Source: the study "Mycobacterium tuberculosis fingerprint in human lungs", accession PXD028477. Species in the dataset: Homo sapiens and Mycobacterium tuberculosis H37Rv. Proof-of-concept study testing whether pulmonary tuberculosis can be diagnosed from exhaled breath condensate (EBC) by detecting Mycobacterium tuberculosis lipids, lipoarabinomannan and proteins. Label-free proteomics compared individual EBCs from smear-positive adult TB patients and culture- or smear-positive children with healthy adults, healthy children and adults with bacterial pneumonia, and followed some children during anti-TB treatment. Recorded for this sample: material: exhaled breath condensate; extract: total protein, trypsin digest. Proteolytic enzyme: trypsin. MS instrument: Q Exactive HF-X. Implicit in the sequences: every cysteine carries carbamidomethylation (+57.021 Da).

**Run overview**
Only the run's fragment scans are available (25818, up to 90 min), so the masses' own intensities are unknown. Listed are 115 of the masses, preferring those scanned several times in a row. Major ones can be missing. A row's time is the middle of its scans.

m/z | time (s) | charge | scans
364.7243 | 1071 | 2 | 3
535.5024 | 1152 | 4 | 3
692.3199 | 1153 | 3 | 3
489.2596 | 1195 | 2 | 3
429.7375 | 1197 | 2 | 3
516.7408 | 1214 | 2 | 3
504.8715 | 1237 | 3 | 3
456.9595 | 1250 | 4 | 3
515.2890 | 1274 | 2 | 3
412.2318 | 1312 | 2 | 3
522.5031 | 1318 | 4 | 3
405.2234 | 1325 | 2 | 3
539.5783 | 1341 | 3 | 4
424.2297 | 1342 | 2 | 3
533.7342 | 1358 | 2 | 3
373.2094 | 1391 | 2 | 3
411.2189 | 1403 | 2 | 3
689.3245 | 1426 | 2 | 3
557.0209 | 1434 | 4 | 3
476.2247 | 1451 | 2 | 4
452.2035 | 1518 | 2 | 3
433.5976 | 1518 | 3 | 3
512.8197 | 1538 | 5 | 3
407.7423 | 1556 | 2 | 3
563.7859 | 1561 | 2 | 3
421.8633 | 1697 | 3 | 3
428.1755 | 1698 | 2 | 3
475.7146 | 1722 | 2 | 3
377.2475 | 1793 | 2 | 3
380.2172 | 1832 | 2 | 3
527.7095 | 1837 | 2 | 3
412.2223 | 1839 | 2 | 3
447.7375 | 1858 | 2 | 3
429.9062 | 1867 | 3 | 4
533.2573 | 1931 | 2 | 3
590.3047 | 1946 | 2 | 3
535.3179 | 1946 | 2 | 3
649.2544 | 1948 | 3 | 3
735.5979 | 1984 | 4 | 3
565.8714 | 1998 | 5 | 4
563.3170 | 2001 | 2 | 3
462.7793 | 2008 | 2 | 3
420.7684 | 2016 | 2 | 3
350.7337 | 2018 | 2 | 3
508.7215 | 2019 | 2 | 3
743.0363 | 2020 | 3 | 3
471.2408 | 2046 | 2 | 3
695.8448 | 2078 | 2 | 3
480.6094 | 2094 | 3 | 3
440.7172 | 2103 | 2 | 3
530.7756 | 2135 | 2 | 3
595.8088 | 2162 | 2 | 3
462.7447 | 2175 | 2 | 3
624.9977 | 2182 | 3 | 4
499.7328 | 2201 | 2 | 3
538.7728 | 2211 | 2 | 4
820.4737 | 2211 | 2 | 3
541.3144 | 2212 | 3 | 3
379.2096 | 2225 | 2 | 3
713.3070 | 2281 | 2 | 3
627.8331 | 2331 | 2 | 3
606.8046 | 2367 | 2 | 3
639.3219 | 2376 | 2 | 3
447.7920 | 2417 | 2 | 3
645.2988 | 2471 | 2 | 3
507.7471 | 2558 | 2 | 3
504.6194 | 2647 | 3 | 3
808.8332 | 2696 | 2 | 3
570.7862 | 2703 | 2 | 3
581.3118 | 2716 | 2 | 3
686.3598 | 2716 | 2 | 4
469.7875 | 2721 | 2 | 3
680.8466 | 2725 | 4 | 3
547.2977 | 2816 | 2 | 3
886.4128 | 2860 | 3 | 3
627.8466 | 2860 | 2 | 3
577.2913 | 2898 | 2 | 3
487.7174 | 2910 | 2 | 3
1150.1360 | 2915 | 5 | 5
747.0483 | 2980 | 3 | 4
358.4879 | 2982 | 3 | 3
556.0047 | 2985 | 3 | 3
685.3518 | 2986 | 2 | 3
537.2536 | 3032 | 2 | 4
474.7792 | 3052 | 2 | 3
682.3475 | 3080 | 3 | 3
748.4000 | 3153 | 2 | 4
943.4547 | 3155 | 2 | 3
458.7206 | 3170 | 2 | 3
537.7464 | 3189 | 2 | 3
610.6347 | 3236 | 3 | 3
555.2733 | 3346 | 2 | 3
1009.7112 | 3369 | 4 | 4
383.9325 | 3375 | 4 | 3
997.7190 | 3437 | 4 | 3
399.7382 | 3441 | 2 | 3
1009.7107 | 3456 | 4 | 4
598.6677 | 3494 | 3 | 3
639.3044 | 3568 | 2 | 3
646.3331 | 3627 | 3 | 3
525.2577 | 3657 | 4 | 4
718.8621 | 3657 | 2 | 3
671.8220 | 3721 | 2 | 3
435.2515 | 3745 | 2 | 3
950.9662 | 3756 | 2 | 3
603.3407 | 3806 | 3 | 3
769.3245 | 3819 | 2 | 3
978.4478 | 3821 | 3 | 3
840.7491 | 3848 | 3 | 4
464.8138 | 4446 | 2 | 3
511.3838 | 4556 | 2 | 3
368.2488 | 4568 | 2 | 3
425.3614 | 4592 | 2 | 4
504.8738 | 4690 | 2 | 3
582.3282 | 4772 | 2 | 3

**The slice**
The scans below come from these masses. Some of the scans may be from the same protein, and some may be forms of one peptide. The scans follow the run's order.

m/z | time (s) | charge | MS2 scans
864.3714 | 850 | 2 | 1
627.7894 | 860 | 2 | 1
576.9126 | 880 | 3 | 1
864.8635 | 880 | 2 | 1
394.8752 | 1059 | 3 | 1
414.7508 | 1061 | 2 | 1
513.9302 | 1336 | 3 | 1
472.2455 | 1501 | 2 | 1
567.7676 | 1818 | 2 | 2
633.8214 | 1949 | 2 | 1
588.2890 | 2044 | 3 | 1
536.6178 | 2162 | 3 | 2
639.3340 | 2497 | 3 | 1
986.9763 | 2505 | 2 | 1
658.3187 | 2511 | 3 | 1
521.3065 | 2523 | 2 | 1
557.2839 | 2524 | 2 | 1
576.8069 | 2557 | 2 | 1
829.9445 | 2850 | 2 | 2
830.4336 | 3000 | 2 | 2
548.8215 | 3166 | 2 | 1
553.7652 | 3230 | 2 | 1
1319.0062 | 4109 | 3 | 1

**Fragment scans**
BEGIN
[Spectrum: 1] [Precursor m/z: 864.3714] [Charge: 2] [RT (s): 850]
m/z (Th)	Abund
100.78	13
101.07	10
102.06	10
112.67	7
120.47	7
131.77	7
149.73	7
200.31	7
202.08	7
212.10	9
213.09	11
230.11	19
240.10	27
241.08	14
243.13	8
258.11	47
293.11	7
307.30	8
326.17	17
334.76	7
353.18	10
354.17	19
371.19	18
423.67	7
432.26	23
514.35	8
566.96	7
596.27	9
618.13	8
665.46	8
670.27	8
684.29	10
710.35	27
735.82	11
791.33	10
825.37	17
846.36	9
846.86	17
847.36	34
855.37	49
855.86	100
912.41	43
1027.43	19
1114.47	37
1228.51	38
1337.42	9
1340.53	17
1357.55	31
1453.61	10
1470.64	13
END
Top hit: QEIENSDSDYDREK
Conf.: 99%
Next best: none in contention
Source protein: Chaperonin GroEL 2 (groEL2, P9WPE7, Mycobacterium tuberculosis)
Annotated peaks: parent-17(2+) 855.86, parent-18(2+) 855.37, b2 258.11, y7 912.41, y10 1228.51, y9 1114.47, y11 1357.55, y5 710.35, b2-18 240.10, y3 432.26, y8 1027.43, a2 230.11, b3-17 354.17, b3 371.19, y6 825.37, y11-17 1340.53, b2-17 241.08, y12 1470.64, y12(2+) 735.82, imm(E) 102.06, a1 101.07, b13(2+) 791.33, b3-18 353.18, b6-17 684.29, y12-17 1453.61, b5-18 596.27, y11-18(2+) 670.27, int(EI) 243.13, int(NS) 202.08

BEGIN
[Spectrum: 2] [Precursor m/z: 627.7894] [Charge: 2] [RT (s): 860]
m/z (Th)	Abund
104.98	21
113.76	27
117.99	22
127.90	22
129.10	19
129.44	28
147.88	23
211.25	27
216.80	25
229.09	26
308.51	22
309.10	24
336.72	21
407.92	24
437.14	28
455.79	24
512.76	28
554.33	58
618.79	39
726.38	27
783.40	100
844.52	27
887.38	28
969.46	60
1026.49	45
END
Top hit: GGNGGEGGDGPPGVK
Conf.: 90%
Next best: none in contention
Source protein: PE-PGRS family protein PE_PGRS38 (PE_PGRS38, L7N6A1, Mycobacterium tuberculosis)
Annotated peaks: y9 783.40, y11 969.46, y6 554.33, y12 1026.49, parent-18(2+) 618.79, y8 726.38, b3 229.09, y1-18 129.10

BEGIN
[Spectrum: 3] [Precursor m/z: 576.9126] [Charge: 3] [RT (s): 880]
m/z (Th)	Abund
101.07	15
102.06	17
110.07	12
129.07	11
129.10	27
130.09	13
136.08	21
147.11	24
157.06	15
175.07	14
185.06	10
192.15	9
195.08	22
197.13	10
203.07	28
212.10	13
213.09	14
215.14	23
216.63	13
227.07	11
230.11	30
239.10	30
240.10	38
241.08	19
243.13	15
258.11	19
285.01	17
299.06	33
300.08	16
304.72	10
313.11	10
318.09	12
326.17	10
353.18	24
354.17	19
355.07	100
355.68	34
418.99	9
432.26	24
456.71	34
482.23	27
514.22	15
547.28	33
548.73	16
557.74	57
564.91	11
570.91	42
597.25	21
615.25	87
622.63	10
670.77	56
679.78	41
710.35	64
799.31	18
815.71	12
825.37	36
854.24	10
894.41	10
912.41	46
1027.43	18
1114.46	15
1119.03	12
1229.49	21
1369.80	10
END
Against scan 1, this peptide measures about 0.99 Da heavier. Shared peaks include scan 1's b2, y3, y5, y6, y7, y8 and y9. Shifted by that mass: scan 1's y10 to 1229.49.
Top hit: QEIEN(+0.98)SDSDYDREK
Conf.: 99%
Next best: none in contention
Source protein: Chaperonin GroEL 2 (groEL2, P9WPE7, Mycobacterium tuberculosis)
Annotated peaks: y5 710.35, y9(2+) 557.74, y11-18(2+) 670.77, y7 912.41, parent-18(3+) 570.91, y11(2+) 679.78, b2-18 240.10, y6 825.37, y5(2+) 355.68, y7(2+) 456.71, y4 547.28, a2 230.11, int(N(+0.98)S) 203.07, y1-18 129.10, b4-18 482.23, y3 432.26, b3-18 353.18, y1 147.11, int(EI-28) 215.14, b5-18 597.25, y10 1229.49, imm(Y) 136.08, b2-17 241.08, b2 258.11, b3-17 354.17, y8 1027.43, b7-18 799.31, imm(E) 102.06, int(N(+0.98)SD-18) 300.08, y9-18(2+) 548.73, y8(2+) 514.22, int(EI) 243.13, y9 1114.46, a1 101.07, int(N(+0.98)S-28) 175.07, y1-17 130.09, y3(2+) 216.63, int(N(+0.98)SD) 318.09, y7-18 894.41, int(N(+0.98)S-18) 185.06

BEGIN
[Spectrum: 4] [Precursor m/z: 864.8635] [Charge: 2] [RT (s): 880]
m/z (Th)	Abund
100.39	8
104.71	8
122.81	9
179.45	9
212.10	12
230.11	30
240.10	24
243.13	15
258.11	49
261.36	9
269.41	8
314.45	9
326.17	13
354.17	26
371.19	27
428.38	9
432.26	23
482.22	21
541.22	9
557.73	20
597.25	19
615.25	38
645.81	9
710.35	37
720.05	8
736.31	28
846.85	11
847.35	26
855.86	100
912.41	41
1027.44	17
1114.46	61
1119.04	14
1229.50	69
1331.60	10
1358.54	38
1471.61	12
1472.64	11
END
The same neutral mass as scan 3, at another charge and at about the same time. Recurring here: that scan's b2, y3, y5, y7, y8, y9, y9(2+) and y10.
Top hit: QEIEN(+0.98)SDSDYDREK
Conf.: 99%
Next best: none in contention
Source protein: Chaperonin GroEL 2 (groEL2, P9WPE7, Mycobacterium tuberculosis)
Annotated peaks: parent-18(2+) 855.86, y10 1229.50, y9 1114.46, b2 258.11, y7 912.41, y11 1358.54, y5 710.35, a2 230.11, y12(2+) 736.31, b3 371.19, b3-17 354.17, b2-18 240.10, y3 432.26, b4-18 482.22, y9(2+) 557.73, b5-18 597.25, y8 1027.44, int(EI) 243.13, y12 1471.61

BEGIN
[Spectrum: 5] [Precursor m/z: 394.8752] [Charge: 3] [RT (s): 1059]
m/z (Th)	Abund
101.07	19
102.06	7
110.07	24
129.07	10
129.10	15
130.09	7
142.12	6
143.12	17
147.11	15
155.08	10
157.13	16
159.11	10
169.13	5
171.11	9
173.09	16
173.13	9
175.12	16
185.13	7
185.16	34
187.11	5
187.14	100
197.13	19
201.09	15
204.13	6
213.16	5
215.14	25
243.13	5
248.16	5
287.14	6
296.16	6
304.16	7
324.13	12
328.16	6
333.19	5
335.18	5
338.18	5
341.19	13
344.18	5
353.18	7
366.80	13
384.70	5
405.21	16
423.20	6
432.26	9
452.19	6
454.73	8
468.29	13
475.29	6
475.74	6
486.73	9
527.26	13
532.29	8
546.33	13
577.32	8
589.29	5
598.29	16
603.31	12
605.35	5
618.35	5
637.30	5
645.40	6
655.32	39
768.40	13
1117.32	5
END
Top hit: TIEALGAGEHGK
Conf.: 99%
Next best: none in contention
Source protein: Fructose-bisphosphate aldolase (fba, P9WQA3, Mycobacterium tuberculosis)
Annotated peaks: a2 187.14, y7 655.32, b2 215.14, imm(H) 110.07, int(GA-28) 101.07, b2-18 197.13, int(LG-28) 143.12, int(EA-28) 173.09, int(AL-28) 157.13, y6 598.29, int(EA) 201.09, y1 147.11, y1-18 129.10, y3 341.19, y5 527.26, y8 768.40, int(GEH) 324.13, int(GA) 129.07, int(LG) 171.11, imm(E) 102.06, int(AL) 185.13, y1-17 130.09, y10-18(2+) 475.74, y2 204.13, y7(2+) 328.16, y8(2+) 384.70, y2-17 187.11, b3 344.18, int(IE) 243.13, y7-18 637.30

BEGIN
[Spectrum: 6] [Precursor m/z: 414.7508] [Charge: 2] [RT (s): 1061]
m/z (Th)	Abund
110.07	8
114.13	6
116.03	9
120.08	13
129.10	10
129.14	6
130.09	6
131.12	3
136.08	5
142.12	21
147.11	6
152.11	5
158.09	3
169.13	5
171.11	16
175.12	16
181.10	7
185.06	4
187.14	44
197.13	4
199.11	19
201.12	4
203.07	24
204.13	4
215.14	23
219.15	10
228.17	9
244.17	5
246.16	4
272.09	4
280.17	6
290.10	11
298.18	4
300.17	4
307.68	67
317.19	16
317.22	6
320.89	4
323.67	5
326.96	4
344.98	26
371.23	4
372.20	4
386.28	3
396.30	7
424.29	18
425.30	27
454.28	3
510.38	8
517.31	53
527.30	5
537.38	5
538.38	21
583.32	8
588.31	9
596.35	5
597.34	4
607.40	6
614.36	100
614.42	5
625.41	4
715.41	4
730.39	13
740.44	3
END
Top hit: ITPTVAAR
Conf.: 99%
Next best: none in contention
Source protein: Methyltransferase (Rv3528c, I6YGE4, Mycobacterium tuberculosis)
Annotated peaks: y6 614.36, y6(2+) 307.68, y5 517.31, a2 187.14, b2 215.14, int(TP) 199.11, y3 317.19, y1 175.12, int(VA) 171.11, int(TP-18) 181.10, int(PTV-18) 280.17, y6-18 596.35, y3-17 300.17, y6-17 597.34, int(PTV) 298.18, y7 715.41, b2-18 197.13, y2 246.16, int(TV) 201.12, y1-17 158.09

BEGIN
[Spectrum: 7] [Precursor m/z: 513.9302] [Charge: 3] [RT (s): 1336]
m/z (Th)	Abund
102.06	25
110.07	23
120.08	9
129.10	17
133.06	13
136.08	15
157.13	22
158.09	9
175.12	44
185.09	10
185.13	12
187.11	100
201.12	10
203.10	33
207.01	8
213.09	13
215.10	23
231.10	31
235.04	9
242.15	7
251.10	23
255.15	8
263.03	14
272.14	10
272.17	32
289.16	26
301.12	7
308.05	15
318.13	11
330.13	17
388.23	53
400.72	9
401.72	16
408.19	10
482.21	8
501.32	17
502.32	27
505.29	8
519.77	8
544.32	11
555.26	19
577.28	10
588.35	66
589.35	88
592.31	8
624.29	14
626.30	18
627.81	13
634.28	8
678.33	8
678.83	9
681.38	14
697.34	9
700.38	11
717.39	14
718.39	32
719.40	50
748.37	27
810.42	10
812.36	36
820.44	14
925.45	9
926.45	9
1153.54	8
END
Top hit: LATTDIDEHQQLR
Conf.: 99%
Next best: none in contention
Source protein: Uncharacterized protein Rv2001 (Rv2001, P9WLN5, Mycobacterium tuberculosis)
Annotated peaks: y1 175.12, imm(E) 102.06, imm(H) 110.07, a2 157.13, y5 681.38, y10(2+) 627.81, b2 185.13, y4 544.32, y9(2+) 577.28, y6 810.42, y7 M+1 926.45, y1-17 158.09, y11(2+) M+1 678.83, y7 925.45, y8(2+) 519.77, y11(2+) 678.33, y9 1153.54

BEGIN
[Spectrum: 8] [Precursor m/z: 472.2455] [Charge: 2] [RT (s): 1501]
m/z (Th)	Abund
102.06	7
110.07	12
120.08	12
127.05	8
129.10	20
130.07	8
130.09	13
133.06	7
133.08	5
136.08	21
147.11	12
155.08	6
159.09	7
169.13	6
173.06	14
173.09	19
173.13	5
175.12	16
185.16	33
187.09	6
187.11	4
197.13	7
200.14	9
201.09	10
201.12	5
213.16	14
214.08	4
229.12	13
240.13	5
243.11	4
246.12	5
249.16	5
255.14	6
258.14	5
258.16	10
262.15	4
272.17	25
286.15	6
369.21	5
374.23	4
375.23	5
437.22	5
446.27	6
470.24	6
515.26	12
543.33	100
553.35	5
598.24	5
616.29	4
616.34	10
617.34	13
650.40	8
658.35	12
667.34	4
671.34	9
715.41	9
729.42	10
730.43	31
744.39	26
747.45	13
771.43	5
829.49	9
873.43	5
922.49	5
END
Top hit: GDLDPALSR
Conf.: 99%
Next best: none in contention
Source protein: DUF4389 domain-containing protein (A4S10_01986, A0A066RZL1, Mycobacterium tuberculosis)
Annotated peaks: y5 543.33, y5(2+) 272.17, y1 175.12, b2 173.06, y6 658.35, y4 446.27, y3 375.23, y7 771.43, a3 258.14, int(PALS) 369.21, y2 262.15

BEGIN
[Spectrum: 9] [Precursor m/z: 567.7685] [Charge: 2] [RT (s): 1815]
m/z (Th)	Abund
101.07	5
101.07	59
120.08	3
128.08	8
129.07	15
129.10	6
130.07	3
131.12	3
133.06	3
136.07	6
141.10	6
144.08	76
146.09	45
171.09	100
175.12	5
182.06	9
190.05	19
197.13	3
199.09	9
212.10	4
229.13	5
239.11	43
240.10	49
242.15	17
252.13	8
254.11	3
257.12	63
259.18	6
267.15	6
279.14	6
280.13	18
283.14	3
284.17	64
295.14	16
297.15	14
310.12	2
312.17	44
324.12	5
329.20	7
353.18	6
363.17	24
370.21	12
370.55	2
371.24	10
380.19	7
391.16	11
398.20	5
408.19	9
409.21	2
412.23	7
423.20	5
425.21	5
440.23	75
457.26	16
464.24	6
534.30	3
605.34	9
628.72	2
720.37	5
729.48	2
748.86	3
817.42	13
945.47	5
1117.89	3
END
Top hit: (+42.01)-M(+15.99)QPDAYPVR
Conf.: 90%
Next best: none in contention
Source protein: DUF4389 domain-containing protein (A4S10_01986, A0A066RZL1, Mycobacterium tuberculosis)
Annotated peaks: imm(Q) 101.07, b1 190.05, y7 817.42, y3 371.24, y5 605.34, imm(Y) 136.07, y8-18(2+) 464.24, y1 175.12, y6 720.37, y8 945.47, y4 534.30, b2-64 254.11, y7(2+) 409.21

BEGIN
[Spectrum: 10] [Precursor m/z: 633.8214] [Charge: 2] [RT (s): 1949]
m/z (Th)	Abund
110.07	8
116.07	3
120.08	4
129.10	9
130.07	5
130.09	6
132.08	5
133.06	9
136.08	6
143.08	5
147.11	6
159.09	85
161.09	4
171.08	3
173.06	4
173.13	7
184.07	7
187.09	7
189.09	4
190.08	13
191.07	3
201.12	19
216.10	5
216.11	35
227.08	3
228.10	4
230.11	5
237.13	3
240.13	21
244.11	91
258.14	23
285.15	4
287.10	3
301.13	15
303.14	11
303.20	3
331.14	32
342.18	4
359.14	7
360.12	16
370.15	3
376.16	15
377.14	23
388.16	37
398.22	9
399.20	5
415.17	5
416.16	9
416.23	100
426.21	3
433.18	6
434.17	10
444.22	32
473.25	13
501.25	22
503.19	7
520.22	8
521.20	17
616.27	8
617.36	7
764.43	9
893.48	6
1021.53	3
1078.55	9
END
Top hit: STGGAEFGSGLGVK
Conf.: 90%
Next best: none in contention
Source protein: Fructose-bisphosphate aldolase (fba, P9WQA3, Mycobacterium tuberculosis)
Annotated peaks: y12 1078.55, y8 764.43, y1-18 129.10, y7 617.36, y9 893.48, y1-17 130.09, y1 147.11, a2 161.09, b2 189.09, imm(F) 120.08, b3-18 228.10, b2-18 171.08, y11 1021.53, y3 303.20

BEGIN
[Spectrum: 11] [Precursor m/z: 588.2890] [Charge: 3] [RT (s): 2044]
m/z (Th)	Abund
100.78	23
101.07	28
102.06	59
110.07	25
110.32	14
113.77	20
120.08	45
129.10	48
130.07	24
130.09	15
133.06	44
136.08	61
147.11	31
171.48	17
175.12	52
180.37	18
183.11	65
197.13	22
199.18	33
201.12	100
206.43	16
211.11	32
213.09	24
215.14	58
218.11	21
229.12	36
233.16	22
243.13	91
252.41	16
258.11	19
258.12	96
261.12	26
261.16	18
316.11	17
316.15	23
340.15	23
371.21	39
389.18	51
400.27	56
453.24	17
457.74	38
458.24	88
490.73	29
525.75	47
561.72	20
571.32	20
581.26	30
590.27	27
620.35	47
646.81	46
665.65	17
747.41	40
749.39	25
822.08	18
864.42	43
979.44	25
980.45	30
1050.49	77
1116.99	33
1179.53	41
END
Top hit: EVEILEADDEGYPKR
Conf.: 99%
Next best: none in contention
Source protein: Conserved protein TB16.3 (TB16.3, O53519, Mycobacterium tuberculosis)
Annotated peaks: a2 201.12, y9 1050.49, imm(Y) 136.08, a1 102.06, y3 400.27, y1 175.12, y9(2+) 525.75, y5 620.35, y11(2+) 646.81, y7 864.42, y10 1179.53, b2 229.12, b2-18 211.11, y8 M+1 980.45, y10-18(2+) 581.26, y10(2+) 590.27, y8 979.44, y6 749.39, b3-18 340.15, int(EAD) 316.11, b4-18 453.24

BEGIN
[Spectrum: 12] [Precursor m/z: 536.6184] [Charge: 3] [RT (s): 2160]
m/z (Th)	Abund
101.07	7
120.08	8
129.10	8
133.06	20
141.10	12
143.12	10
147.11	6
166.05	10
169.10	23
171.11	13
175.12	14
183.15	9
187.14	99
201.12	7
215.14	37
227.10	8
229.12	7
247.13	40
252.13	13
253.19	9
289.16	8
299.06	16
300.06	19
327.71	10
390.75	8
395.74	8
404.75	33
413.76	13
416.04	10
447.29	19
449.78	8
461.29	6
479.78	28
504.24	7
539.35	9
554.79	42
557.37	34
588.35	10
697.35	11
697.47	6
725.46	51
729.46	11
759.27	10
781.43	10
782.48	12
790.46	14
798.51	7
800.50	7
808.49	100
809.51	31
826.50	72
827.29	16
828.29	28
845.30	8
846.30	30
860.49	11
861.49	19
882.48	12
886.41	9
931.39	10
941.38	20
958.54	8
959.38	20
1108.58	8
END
Top hit: TLGLDPETGHEIVAR
Conf.: 90%
Next best: none in contention
Source protein: DNA topoisomerase 1 (topA, P9WG49, Mycobacterium tuberculosis)
Annotated peaks: a2 187.14, y10(2+) 554.79, b2 215.14, y1 175.12, y8 882.48, y13(2+) 697.35, y7 781.43, y10 1108.58

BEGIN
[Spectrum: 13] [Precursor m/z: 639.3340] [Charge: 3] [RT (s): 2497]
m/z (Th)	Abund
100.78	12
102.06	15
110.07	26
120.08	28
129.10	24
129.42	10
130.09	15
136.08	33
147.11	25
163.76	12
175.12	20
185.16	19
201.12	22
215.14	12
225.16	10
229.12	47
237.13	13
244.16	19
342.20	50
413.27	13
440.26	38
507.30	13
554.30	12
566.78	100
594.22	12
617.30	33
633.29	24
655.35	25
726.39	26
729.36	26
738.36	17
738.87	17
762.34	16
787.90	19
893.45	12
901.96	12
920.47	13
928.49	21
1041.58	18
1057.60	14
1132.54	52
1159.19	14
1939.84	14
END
Top hit: LDIVELTPDGHATNPPAR
Conf.: 99%
Next best: none in contention
Source protein: DNA topoisomerase 1 (topA, P9WG49, Mycobacterium tuberculosis)
Annotated peaks: y11(2+) 566.78, y11 1132.54, b3 342.20, b2 229.12, y4 440.26, y12(2+) 617.30, y14-18(2+) 729.36, imm(H) 110.07, y7 726.39, y6 655.35, a2 201.12, y1 175.12, y15(2+) 787.90, b14(2+) 738.87, y14(2+) 738.36, imm(E) 102.06, y9 920.47, y17(2+) 901.96, int(LT) 215.14, y5 554.30

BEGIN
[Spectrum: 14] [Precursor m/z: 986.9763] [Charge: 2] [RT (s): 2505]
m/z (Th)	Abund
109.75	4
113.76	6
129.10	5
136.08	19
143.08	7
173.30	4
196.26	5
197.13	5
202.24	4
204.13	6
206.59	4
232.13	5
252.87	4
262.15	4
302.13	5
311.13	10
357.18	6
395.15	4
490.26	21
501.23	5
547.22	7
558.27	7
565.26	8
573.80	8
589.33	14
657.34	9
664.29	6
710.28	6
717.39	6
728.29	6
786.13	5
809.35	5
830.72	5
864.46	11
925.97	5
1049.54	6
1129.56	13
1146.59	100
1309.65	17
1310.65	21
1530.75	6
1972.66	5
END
Top hit: AAVDSGYYPGQFQVGQTGK
Conf.: 99%
Next best: none in contention
Source protein: Electron transfer flavoprotein subunit alpha (etfA, P9WNG9, Mycobacterium tuberculosis)
Annotated peaks: y11 1146.59, y5 490.26, y12 M+1 1310.65, imm(Y) 136.08, y12 1309.65, y6 589.33, y11-17 1129.56, y8 864.46, int(PGQFQV) 657.34, y11(2+) 573.80, b2 143.08, int(PGQFQ) 558.27, y10 1049.54, b4 357.18, b7 664.29, y2 204.13, y7 717.39, y1-18 129.10, b8-18 809.35, int(VDS) 302.13, b6 501.23

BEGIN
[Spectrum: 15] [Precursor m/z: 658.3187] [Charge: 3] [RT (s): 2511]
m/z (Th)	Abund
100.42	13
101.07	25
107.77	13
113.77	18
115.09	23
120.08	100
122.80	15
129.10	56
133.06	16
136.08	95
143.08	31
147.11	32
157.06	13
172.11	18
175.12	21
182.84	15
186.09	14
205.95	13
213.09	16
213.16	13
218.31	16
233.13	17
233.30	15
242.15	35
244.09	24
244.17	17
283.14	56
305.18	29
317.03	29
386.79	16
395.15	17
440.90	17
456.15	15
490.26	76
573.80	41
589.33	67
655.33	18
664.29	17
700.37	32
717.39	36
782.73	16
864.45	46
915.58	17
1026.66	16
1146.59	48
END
The same neutral mass as scan 14, at another charge and at about the same time. The peaks in common include that scan's b2, b7, y5, y6, y7, y8, y11 and y11(2+).
Top hit: AAVDSGYYPGQFQVGQTGK
Conf.: 99%
Next best: none in contention
Source protein: Electron transfer flavoprotein subunit alpha (etfA, P9WNG9, Mycobacterium tuberculosis)
Annotated peaks: imm(F) 120.08, imm(Y) 136.08, y5 490.26, y6 589.33, int(PGQ) 283.14, y1-18 129.10, y11 1146.59, y8 864.45, y11(2+) 573.80, y7 717.39, b3 242.15, y7-17 700.37, y1 147.11, b2 143.08, y3 305.18, imm(Q) 101.07, a2 115.09, y12(2+) 655.33, b7 664.29, int(GQ) 186.09

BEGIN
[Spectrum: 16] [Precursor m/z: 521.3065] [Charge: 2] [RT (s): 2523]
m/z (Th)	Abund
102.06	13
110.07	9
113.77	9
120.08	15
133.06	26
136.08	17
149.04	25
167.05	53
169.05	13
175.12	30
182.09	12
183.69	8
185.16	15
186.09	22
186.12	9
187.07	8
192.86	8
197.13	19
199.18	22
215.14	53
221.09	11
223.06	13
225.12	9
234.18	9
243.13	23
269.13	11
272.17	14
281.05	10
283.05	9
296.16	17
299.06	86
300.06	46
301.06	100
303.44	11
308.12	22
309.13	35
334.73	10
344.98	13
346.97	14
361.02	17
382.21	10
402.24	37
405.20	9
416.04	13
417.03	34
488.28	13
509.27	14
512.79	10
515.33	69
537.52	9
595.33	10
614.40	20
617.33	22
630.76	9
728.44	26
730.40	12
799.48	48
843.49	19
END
Top hit: ELANVLGVAR
Conf.: 99%
Next best: none in contention
Source protein: Uncharacterized protein MT2285 (MT2285, P9WLH8, Mycobacterium tuberculosis)
Annotated peaks: y5 515.33, a2 215.14, y8 799.48, y4 402.24, y1 175.12, y7 728.44, b2 243.13, y6 614.40, b3-18 296.16, b5-18 509.27, a1 102.06, parent-17(2+) 512.79, b2-18 225.12

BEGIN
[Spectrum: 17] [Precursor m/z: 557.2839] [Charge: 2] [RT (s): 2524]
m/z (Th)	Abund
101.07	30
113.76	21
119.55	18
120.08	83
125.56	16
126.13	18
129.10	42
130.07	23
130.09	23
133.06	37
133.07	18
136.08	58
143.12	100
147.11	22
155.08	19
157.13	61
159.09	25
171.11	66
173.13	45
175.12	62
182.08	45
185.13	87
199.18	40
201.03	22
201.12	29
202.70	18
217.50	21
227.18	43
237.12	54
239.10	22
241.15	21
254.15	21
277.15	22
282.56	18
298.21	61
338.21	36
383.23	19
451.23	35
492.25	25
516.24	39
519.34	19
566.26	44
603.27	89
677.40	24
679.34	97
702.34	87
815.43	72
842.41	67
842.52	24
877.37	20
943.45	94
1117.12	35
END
Top hit: AVTYIDFER
Conf.: 99%
Next best: none in contention
Source protein: Probable oxidoreductase (Rv1751, O65936, Mycobacterium tuberculosis)
Annotated peaks: a2 143.12, y5 679.34, y7 943.45, imm(F) 120.08, y6 842.41, b2 171.11, y1 175.12, imm(Y) 136.08, y4 566.26, y3 451.23, b3-18 254.15

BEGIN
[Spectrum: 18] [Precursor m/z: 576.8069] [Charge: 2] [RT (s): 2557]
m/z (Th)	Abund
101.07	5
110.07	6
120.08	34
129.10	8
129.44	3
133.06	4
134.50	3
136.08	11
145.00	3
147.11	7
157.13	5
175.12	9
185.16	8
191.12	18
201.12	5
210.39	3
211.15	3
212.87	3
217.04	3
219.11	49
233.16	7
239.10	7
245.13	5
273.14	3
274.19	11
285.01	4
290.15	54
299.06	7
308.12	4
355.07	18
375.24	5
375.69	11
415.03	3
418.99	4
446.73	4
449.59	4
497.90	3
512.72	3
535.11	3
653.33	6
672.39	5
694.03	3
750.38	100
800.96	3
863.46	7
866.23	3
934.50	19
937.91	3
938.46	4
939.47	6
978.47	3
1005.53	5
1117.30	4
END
Top hit: FAALPYSEVR
Conf.: 99%
Next best: none in contention
Source protein: Probable oxidoreductase (Rv1751, O65936, Mycobacterium tuberculosis)
Annotated peaks: b7 750.38, b3 290.15, b2 219.11, imm(F) 120.08, y8 934.50, a2 191.12, y6(2+) 375.69, imm(Y) 136.08, y2 274.19, y1 175.12, y7 863.46, y5 653.33, y9 1005.53, int(LP) 211.15

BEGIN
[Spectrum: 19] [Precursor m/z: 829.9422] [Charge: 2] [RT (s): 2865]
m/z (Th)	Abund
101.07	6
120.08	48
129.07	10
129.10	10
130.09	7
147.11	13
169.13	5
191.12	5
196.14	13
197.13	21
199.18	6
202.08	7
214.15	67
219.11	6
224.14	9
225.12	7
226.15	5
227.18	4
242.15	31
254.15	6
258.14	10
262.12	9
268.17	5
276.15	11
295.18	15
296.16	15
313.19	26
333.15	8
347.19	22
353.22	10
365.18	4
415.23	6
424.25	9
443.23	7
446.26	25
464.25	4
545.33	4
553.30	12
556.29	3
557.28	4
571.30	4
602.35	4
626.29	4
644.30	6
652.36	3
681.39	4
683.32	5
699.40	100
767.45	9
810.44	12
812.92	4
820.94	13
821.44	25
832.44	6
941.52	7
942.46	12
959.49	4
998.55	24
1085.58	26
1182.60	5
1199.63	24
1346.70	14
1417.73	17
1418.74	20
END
Top hit: QIAFNSGLEPGVVAEK
Conf.: 99%
Next best: none in contention
Source protein: Chaperonin GroEL 2 (groEL2, P9WPE7, Mycobacterium tuberculosis)
Annotated peaks: y7 699.40, a2 214.15, imm(F) 120.08, b2 242.15, b3 313.19, y11 1085.58, parent-18(2+) M+1 821.44, y4 446.26, y10 998.55, y12 1199.63, y3 347.19, y14 M+1 1418.74, y14 1417.73, b3-18 295.18, b3-17 296.16, y13 1346.70, y1 147.11, parent-18(2+) 820.94, y8-18 810.44, int(PGVVAE) 553.30, y2 276.15, y2-18 258.14, y1-18 129.10, int(PGVV) 353.22, b2-18 224.14, int(PGVVA) 424.25, int(FN) 262.12, int(AFN) 333.15, b4-17 443.23, y9 941.52, int(NS) 202.08, y1-17 130.09, b2-17 225.12, b6-17 644.30, a1 101.07, int(AF) 219.11, int(PGV) 254.15, int(AF-28) 191.12, y12-17 1182.60, y6 602.35, y7-18 681.39, b5-17 557.28, y5 545.33, b5-18 556.29

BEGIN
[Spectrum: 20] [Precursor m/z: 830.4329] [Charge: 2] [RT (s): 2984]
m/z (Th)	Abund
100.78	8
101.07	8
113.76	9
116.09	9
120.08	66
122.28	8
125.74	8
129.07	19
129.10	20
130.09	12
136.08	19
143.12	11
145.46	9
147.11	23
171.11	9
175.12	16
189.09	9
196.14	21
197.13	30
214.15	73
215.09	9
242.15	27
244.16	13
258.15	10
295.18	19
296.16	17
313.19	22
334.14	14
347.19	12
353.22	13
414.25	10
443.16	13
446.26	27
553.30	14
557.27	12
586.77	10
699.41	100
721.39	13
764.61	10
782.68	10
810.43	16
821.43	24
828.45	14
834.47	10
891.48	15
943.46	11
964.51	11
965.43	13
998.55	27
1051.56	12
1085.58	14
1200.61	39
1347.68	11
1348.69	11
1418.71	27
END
Compared with scan 19, this peptide measures about 0.98 Da heavier. Shared peaks include that scan's b2, b3, y1, y3, y4, y7, y10 and y11. Moved by the same mass: that scan's y12 to 1200.61, y13 to 1347.68, y14 to 1418.71.
Top hit: QIAFN(+0.98)SGLEPGVVAEK
Conf.: 99%
Next best: none in contention
Source protein: Chaperonin GroEL 2 (groEL2, P9WPE7, Mycobacterium tuberculosis)
Annotated peaks: y7 699.41, a2 214.15, imm(F) 120.08, y12 1200.61, y14 1418.71, b2 242.15, y4 446.26, y10 998.55, parent-18(2+) 821.43, y1 147.11, b3 313.19, y1-18 129.10, b3-18 295.18, b3-17 296.16, y8-18 810.43, int(AFN(+0.98)) 334.14, y11 1085.58, y8 828.45, int(PGVVAE) 553.30, int(PGVV) 353.22, y1-17 130.09, y3 347.19, b5-18 557.27, y13 M+1 1348.69, y13 1347.68, b9-18 943.46, int(GL-28) 143.12, y2-18 258.15, int(GL) 171.11, a1 101.07

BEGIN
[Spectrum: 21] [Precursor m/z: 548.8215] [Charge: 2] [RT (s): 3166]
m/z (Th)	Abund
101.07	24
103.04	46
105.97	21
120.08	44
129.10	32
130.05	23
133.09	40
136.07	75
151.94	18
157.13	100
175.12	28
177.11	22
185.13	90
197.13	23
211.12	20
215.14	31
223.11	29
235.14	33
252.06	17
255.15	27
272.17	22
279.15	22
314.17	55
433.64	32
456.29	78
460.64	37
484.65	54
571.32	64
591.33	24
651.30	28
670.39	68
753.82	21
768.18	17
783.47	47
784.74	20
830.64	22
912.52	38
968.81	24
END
Top hit: ALEIVDALPR
Conf.: 99%
Next best: none in contention
Source protein: Probable fatty-acid-CoA ligase FadD5 (Fatty-acid-CoA synthetase) (Fatty-acid-CoA synthase) (fadD5, O07411, Mycobacterium tuberculosis)
Annotated peaks: a2 157.13, b2 185.13, y4 456.29, y6 670.39, y5 571.32, b3 314.17, y7 783.47, y8 912.52, y1 175.12, y2-17 255.15, y2 272.17

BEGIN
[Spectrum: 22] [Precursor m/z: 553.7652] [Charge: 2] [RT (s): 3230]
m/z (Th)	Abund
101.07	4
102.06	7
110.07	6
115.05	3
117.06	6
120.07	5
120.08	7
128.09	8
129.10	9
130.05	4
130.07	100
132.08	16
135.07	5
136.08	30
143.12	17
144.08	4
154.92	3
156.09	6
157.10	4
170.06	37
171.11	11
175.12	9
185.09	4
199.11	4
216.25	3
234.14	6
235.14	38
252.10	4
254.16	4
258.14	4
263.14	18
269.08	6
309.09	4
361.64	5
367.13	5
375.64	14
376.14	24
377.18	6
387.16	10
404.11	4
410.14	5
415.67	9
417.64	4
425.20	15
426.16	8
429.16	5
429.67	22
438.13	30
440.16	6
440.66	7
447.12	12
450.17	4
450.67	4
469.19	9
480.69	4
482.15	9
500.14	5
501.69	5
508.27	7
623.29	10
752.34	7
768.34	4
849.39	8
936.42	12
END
Top hit: GISPEDFWR
Conf.: 99%
Next best: none in contention
Source protein: Mce-family protein Mce1C (mce1C, O07415, Mycobacterium tuberculosis)
Annotated peaks: a2 143.12, y6(2+) 425.20, y7 936.42, b2 171.11, y4 623.29, y1 175.12, y6 849.39, y5 752.34, y3 508.27, imm(F) 120.08, imm(E) 102.06, b3 258.14

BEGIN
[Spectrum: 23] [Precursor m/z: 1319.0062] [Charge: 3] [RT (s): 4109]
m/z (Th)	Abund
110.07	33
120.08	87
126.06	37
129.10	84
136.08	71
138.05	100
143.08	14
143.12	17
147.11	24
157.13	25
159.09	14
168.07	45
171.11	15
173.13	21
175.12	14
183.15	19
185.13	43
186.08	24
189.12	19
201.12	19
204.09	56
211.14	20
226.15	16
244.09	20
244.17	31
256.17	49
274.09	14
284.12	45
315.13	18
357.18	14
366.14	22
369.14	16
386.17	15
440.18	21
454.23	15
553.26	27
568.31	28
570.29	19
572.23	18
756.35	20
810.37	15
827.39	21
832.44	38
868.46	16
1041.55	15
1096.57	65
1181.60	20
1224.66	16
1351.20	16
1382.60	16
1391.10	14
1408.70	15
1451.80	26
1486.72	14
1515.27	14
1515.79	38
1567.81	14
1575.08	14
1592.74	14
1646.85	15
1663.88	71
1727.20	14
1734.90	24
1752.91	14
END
Top hit: AIAANEADAVTLDAGLVYDAYLAPN(+0.98)NLKPVVAEFYGSK
Conf.: 75%
Next best: AIAANEADAVTLDAGLVYDAYLAPNN(+0.98)LKPVVAEFYGSK, probability 10%
Source protein: Serotransferrin (TF, P02787, Homo sapiens)
Annotated peaks for the leading candidate: imm(F) 120.08, y1-18 129.10, y15 1663.88, imm(Y) 136.08, y10 1096.57, b3 256.17, int(APN(+0.98)) 284.12, b2 185.13, y15(2+) 832.44, int(PN(+0.98)NLK) 568.31, b6-17 553.26, y13 1451.80, a2 157.13, y1 147.11, y16 1734.90, int(VT-28) 173.13, b9 827.39, int(NE) 244.09, b8 756.35, b6 570.29, int(VT) 201.12, int(ANE) 315.13, int(AV-28) 143.12, int(KP) 226.15, y11 1224.66, y4 454.23, y15-17 1646.85, b9-17 810.37, y19(2+) 1041.55, int(AV) 171.11, int(AANE) 386.17, y28(2+) 1515.27, int(ADAV) 357.18, int(AA) 143.08

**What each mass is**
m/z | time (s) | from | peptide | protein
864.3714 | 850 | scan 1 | QEIENSDSDYDREK | groEL2
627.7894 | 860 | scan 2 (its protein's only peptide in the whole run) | GGNGGEGGDGPPGVK | PE-PGRS family protein PE_PGRS38 (L7N6A1) (rests on one peptide)
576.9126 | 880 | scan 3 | QEIEN(+0.98)SDSDYDREK | groEL2
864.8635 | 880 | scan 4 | QEIEN(+0.98)SDSDYDREK | groEL2
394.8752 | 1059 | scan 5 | TIEALGAGEHGK | fba
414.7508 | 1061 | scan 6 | ITPTVAAR | Methyltransferase (I6YGE4)
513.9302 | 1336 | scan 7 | LATTDIDEHQQLR | Rv2001
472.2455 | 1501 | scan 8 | GDLDPALSR | DUF4389 domain-containing protein (A0A066RZL1)
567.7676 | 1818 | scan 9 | (+42.01)-M(+15.99)QPDAYPVR | DUF4389 domain-containing protein (A0A066RZL1)
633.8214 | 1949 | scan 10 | STGGAEFGSGLGVK | fba
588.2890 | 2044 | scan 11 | EVEILEADDEGYPKR | TB16.3
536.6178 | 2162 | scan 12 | TLGLDPETGHEIVAR | topA
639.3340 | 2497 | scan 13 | LDIVELTPDGHATNPPAR | topA
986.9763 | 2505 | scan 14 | AAVDSGYYPGQFQVGQTGK | etfA
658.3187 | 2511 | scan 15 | AAVDSGYYPGQFQVGQTGK | etfA
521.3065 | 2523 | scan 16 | ELANVLGVAR | MT2285
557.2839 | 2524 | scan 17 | AVTYIDFER | Probable oxidoreductase (O65936)
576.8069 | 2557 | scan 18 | FAALPYSEVR | Probable oxidoreductase (O65936)
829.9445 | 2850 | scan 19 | QIAFNSGLEPGVVAEK | groEL2
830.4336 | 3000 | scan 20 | QIAFN(+0.98)SGLEPGVVAEK | groEL2
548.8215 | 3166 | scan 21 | ALEIVDALPR | fadD5
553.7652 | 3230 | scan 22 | GISPEDFWR | mce1C
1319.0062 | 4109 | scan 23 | AIAANEADAVTLDAGLVYDAYLAPN(+0.98)NLKPVVAEFYGSK (site uncertain) | TF

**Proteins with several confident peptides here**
- Scans 1, 3, 4, 19 and 20: 2 peptides of Chaperonin GroEL 2 (groEL2, P9WPE7, Mycobacterium tuberculosis). These scans cover residues 349-362 and 450-465 of its 540 residues.
- Scans 5 and 10: 2 peptides of Fructose-bisphosphate aldolase (fba, P9WQA3, Mycobacterium tuberculosis). These scans cover residues 53-66 and 190-201 of its 344 residues.
- Scans 8 and 9: 2 peptides of DUF4389 domain-containing protein (A4S10_01986, A0A066RZL1, Mycobacterium tuberculosis). These scans cover residues 1-9 and 12-20 of its 239 residues.
- Scans 12 and 13: 2 peptides of DNA topoisomerase 1 (topA, P9WG49, Mycobacterium tuberculosis). These scans cover residues 499-516 and 710-724 of its 934 residues.
- Scans 17 and 18: 2 peptides of Probable oxidoreductase (Rv1751, O65936, Mycobacterium tuberculosis). These scans cover residues 113-122 and 132-140 of its 460 residues.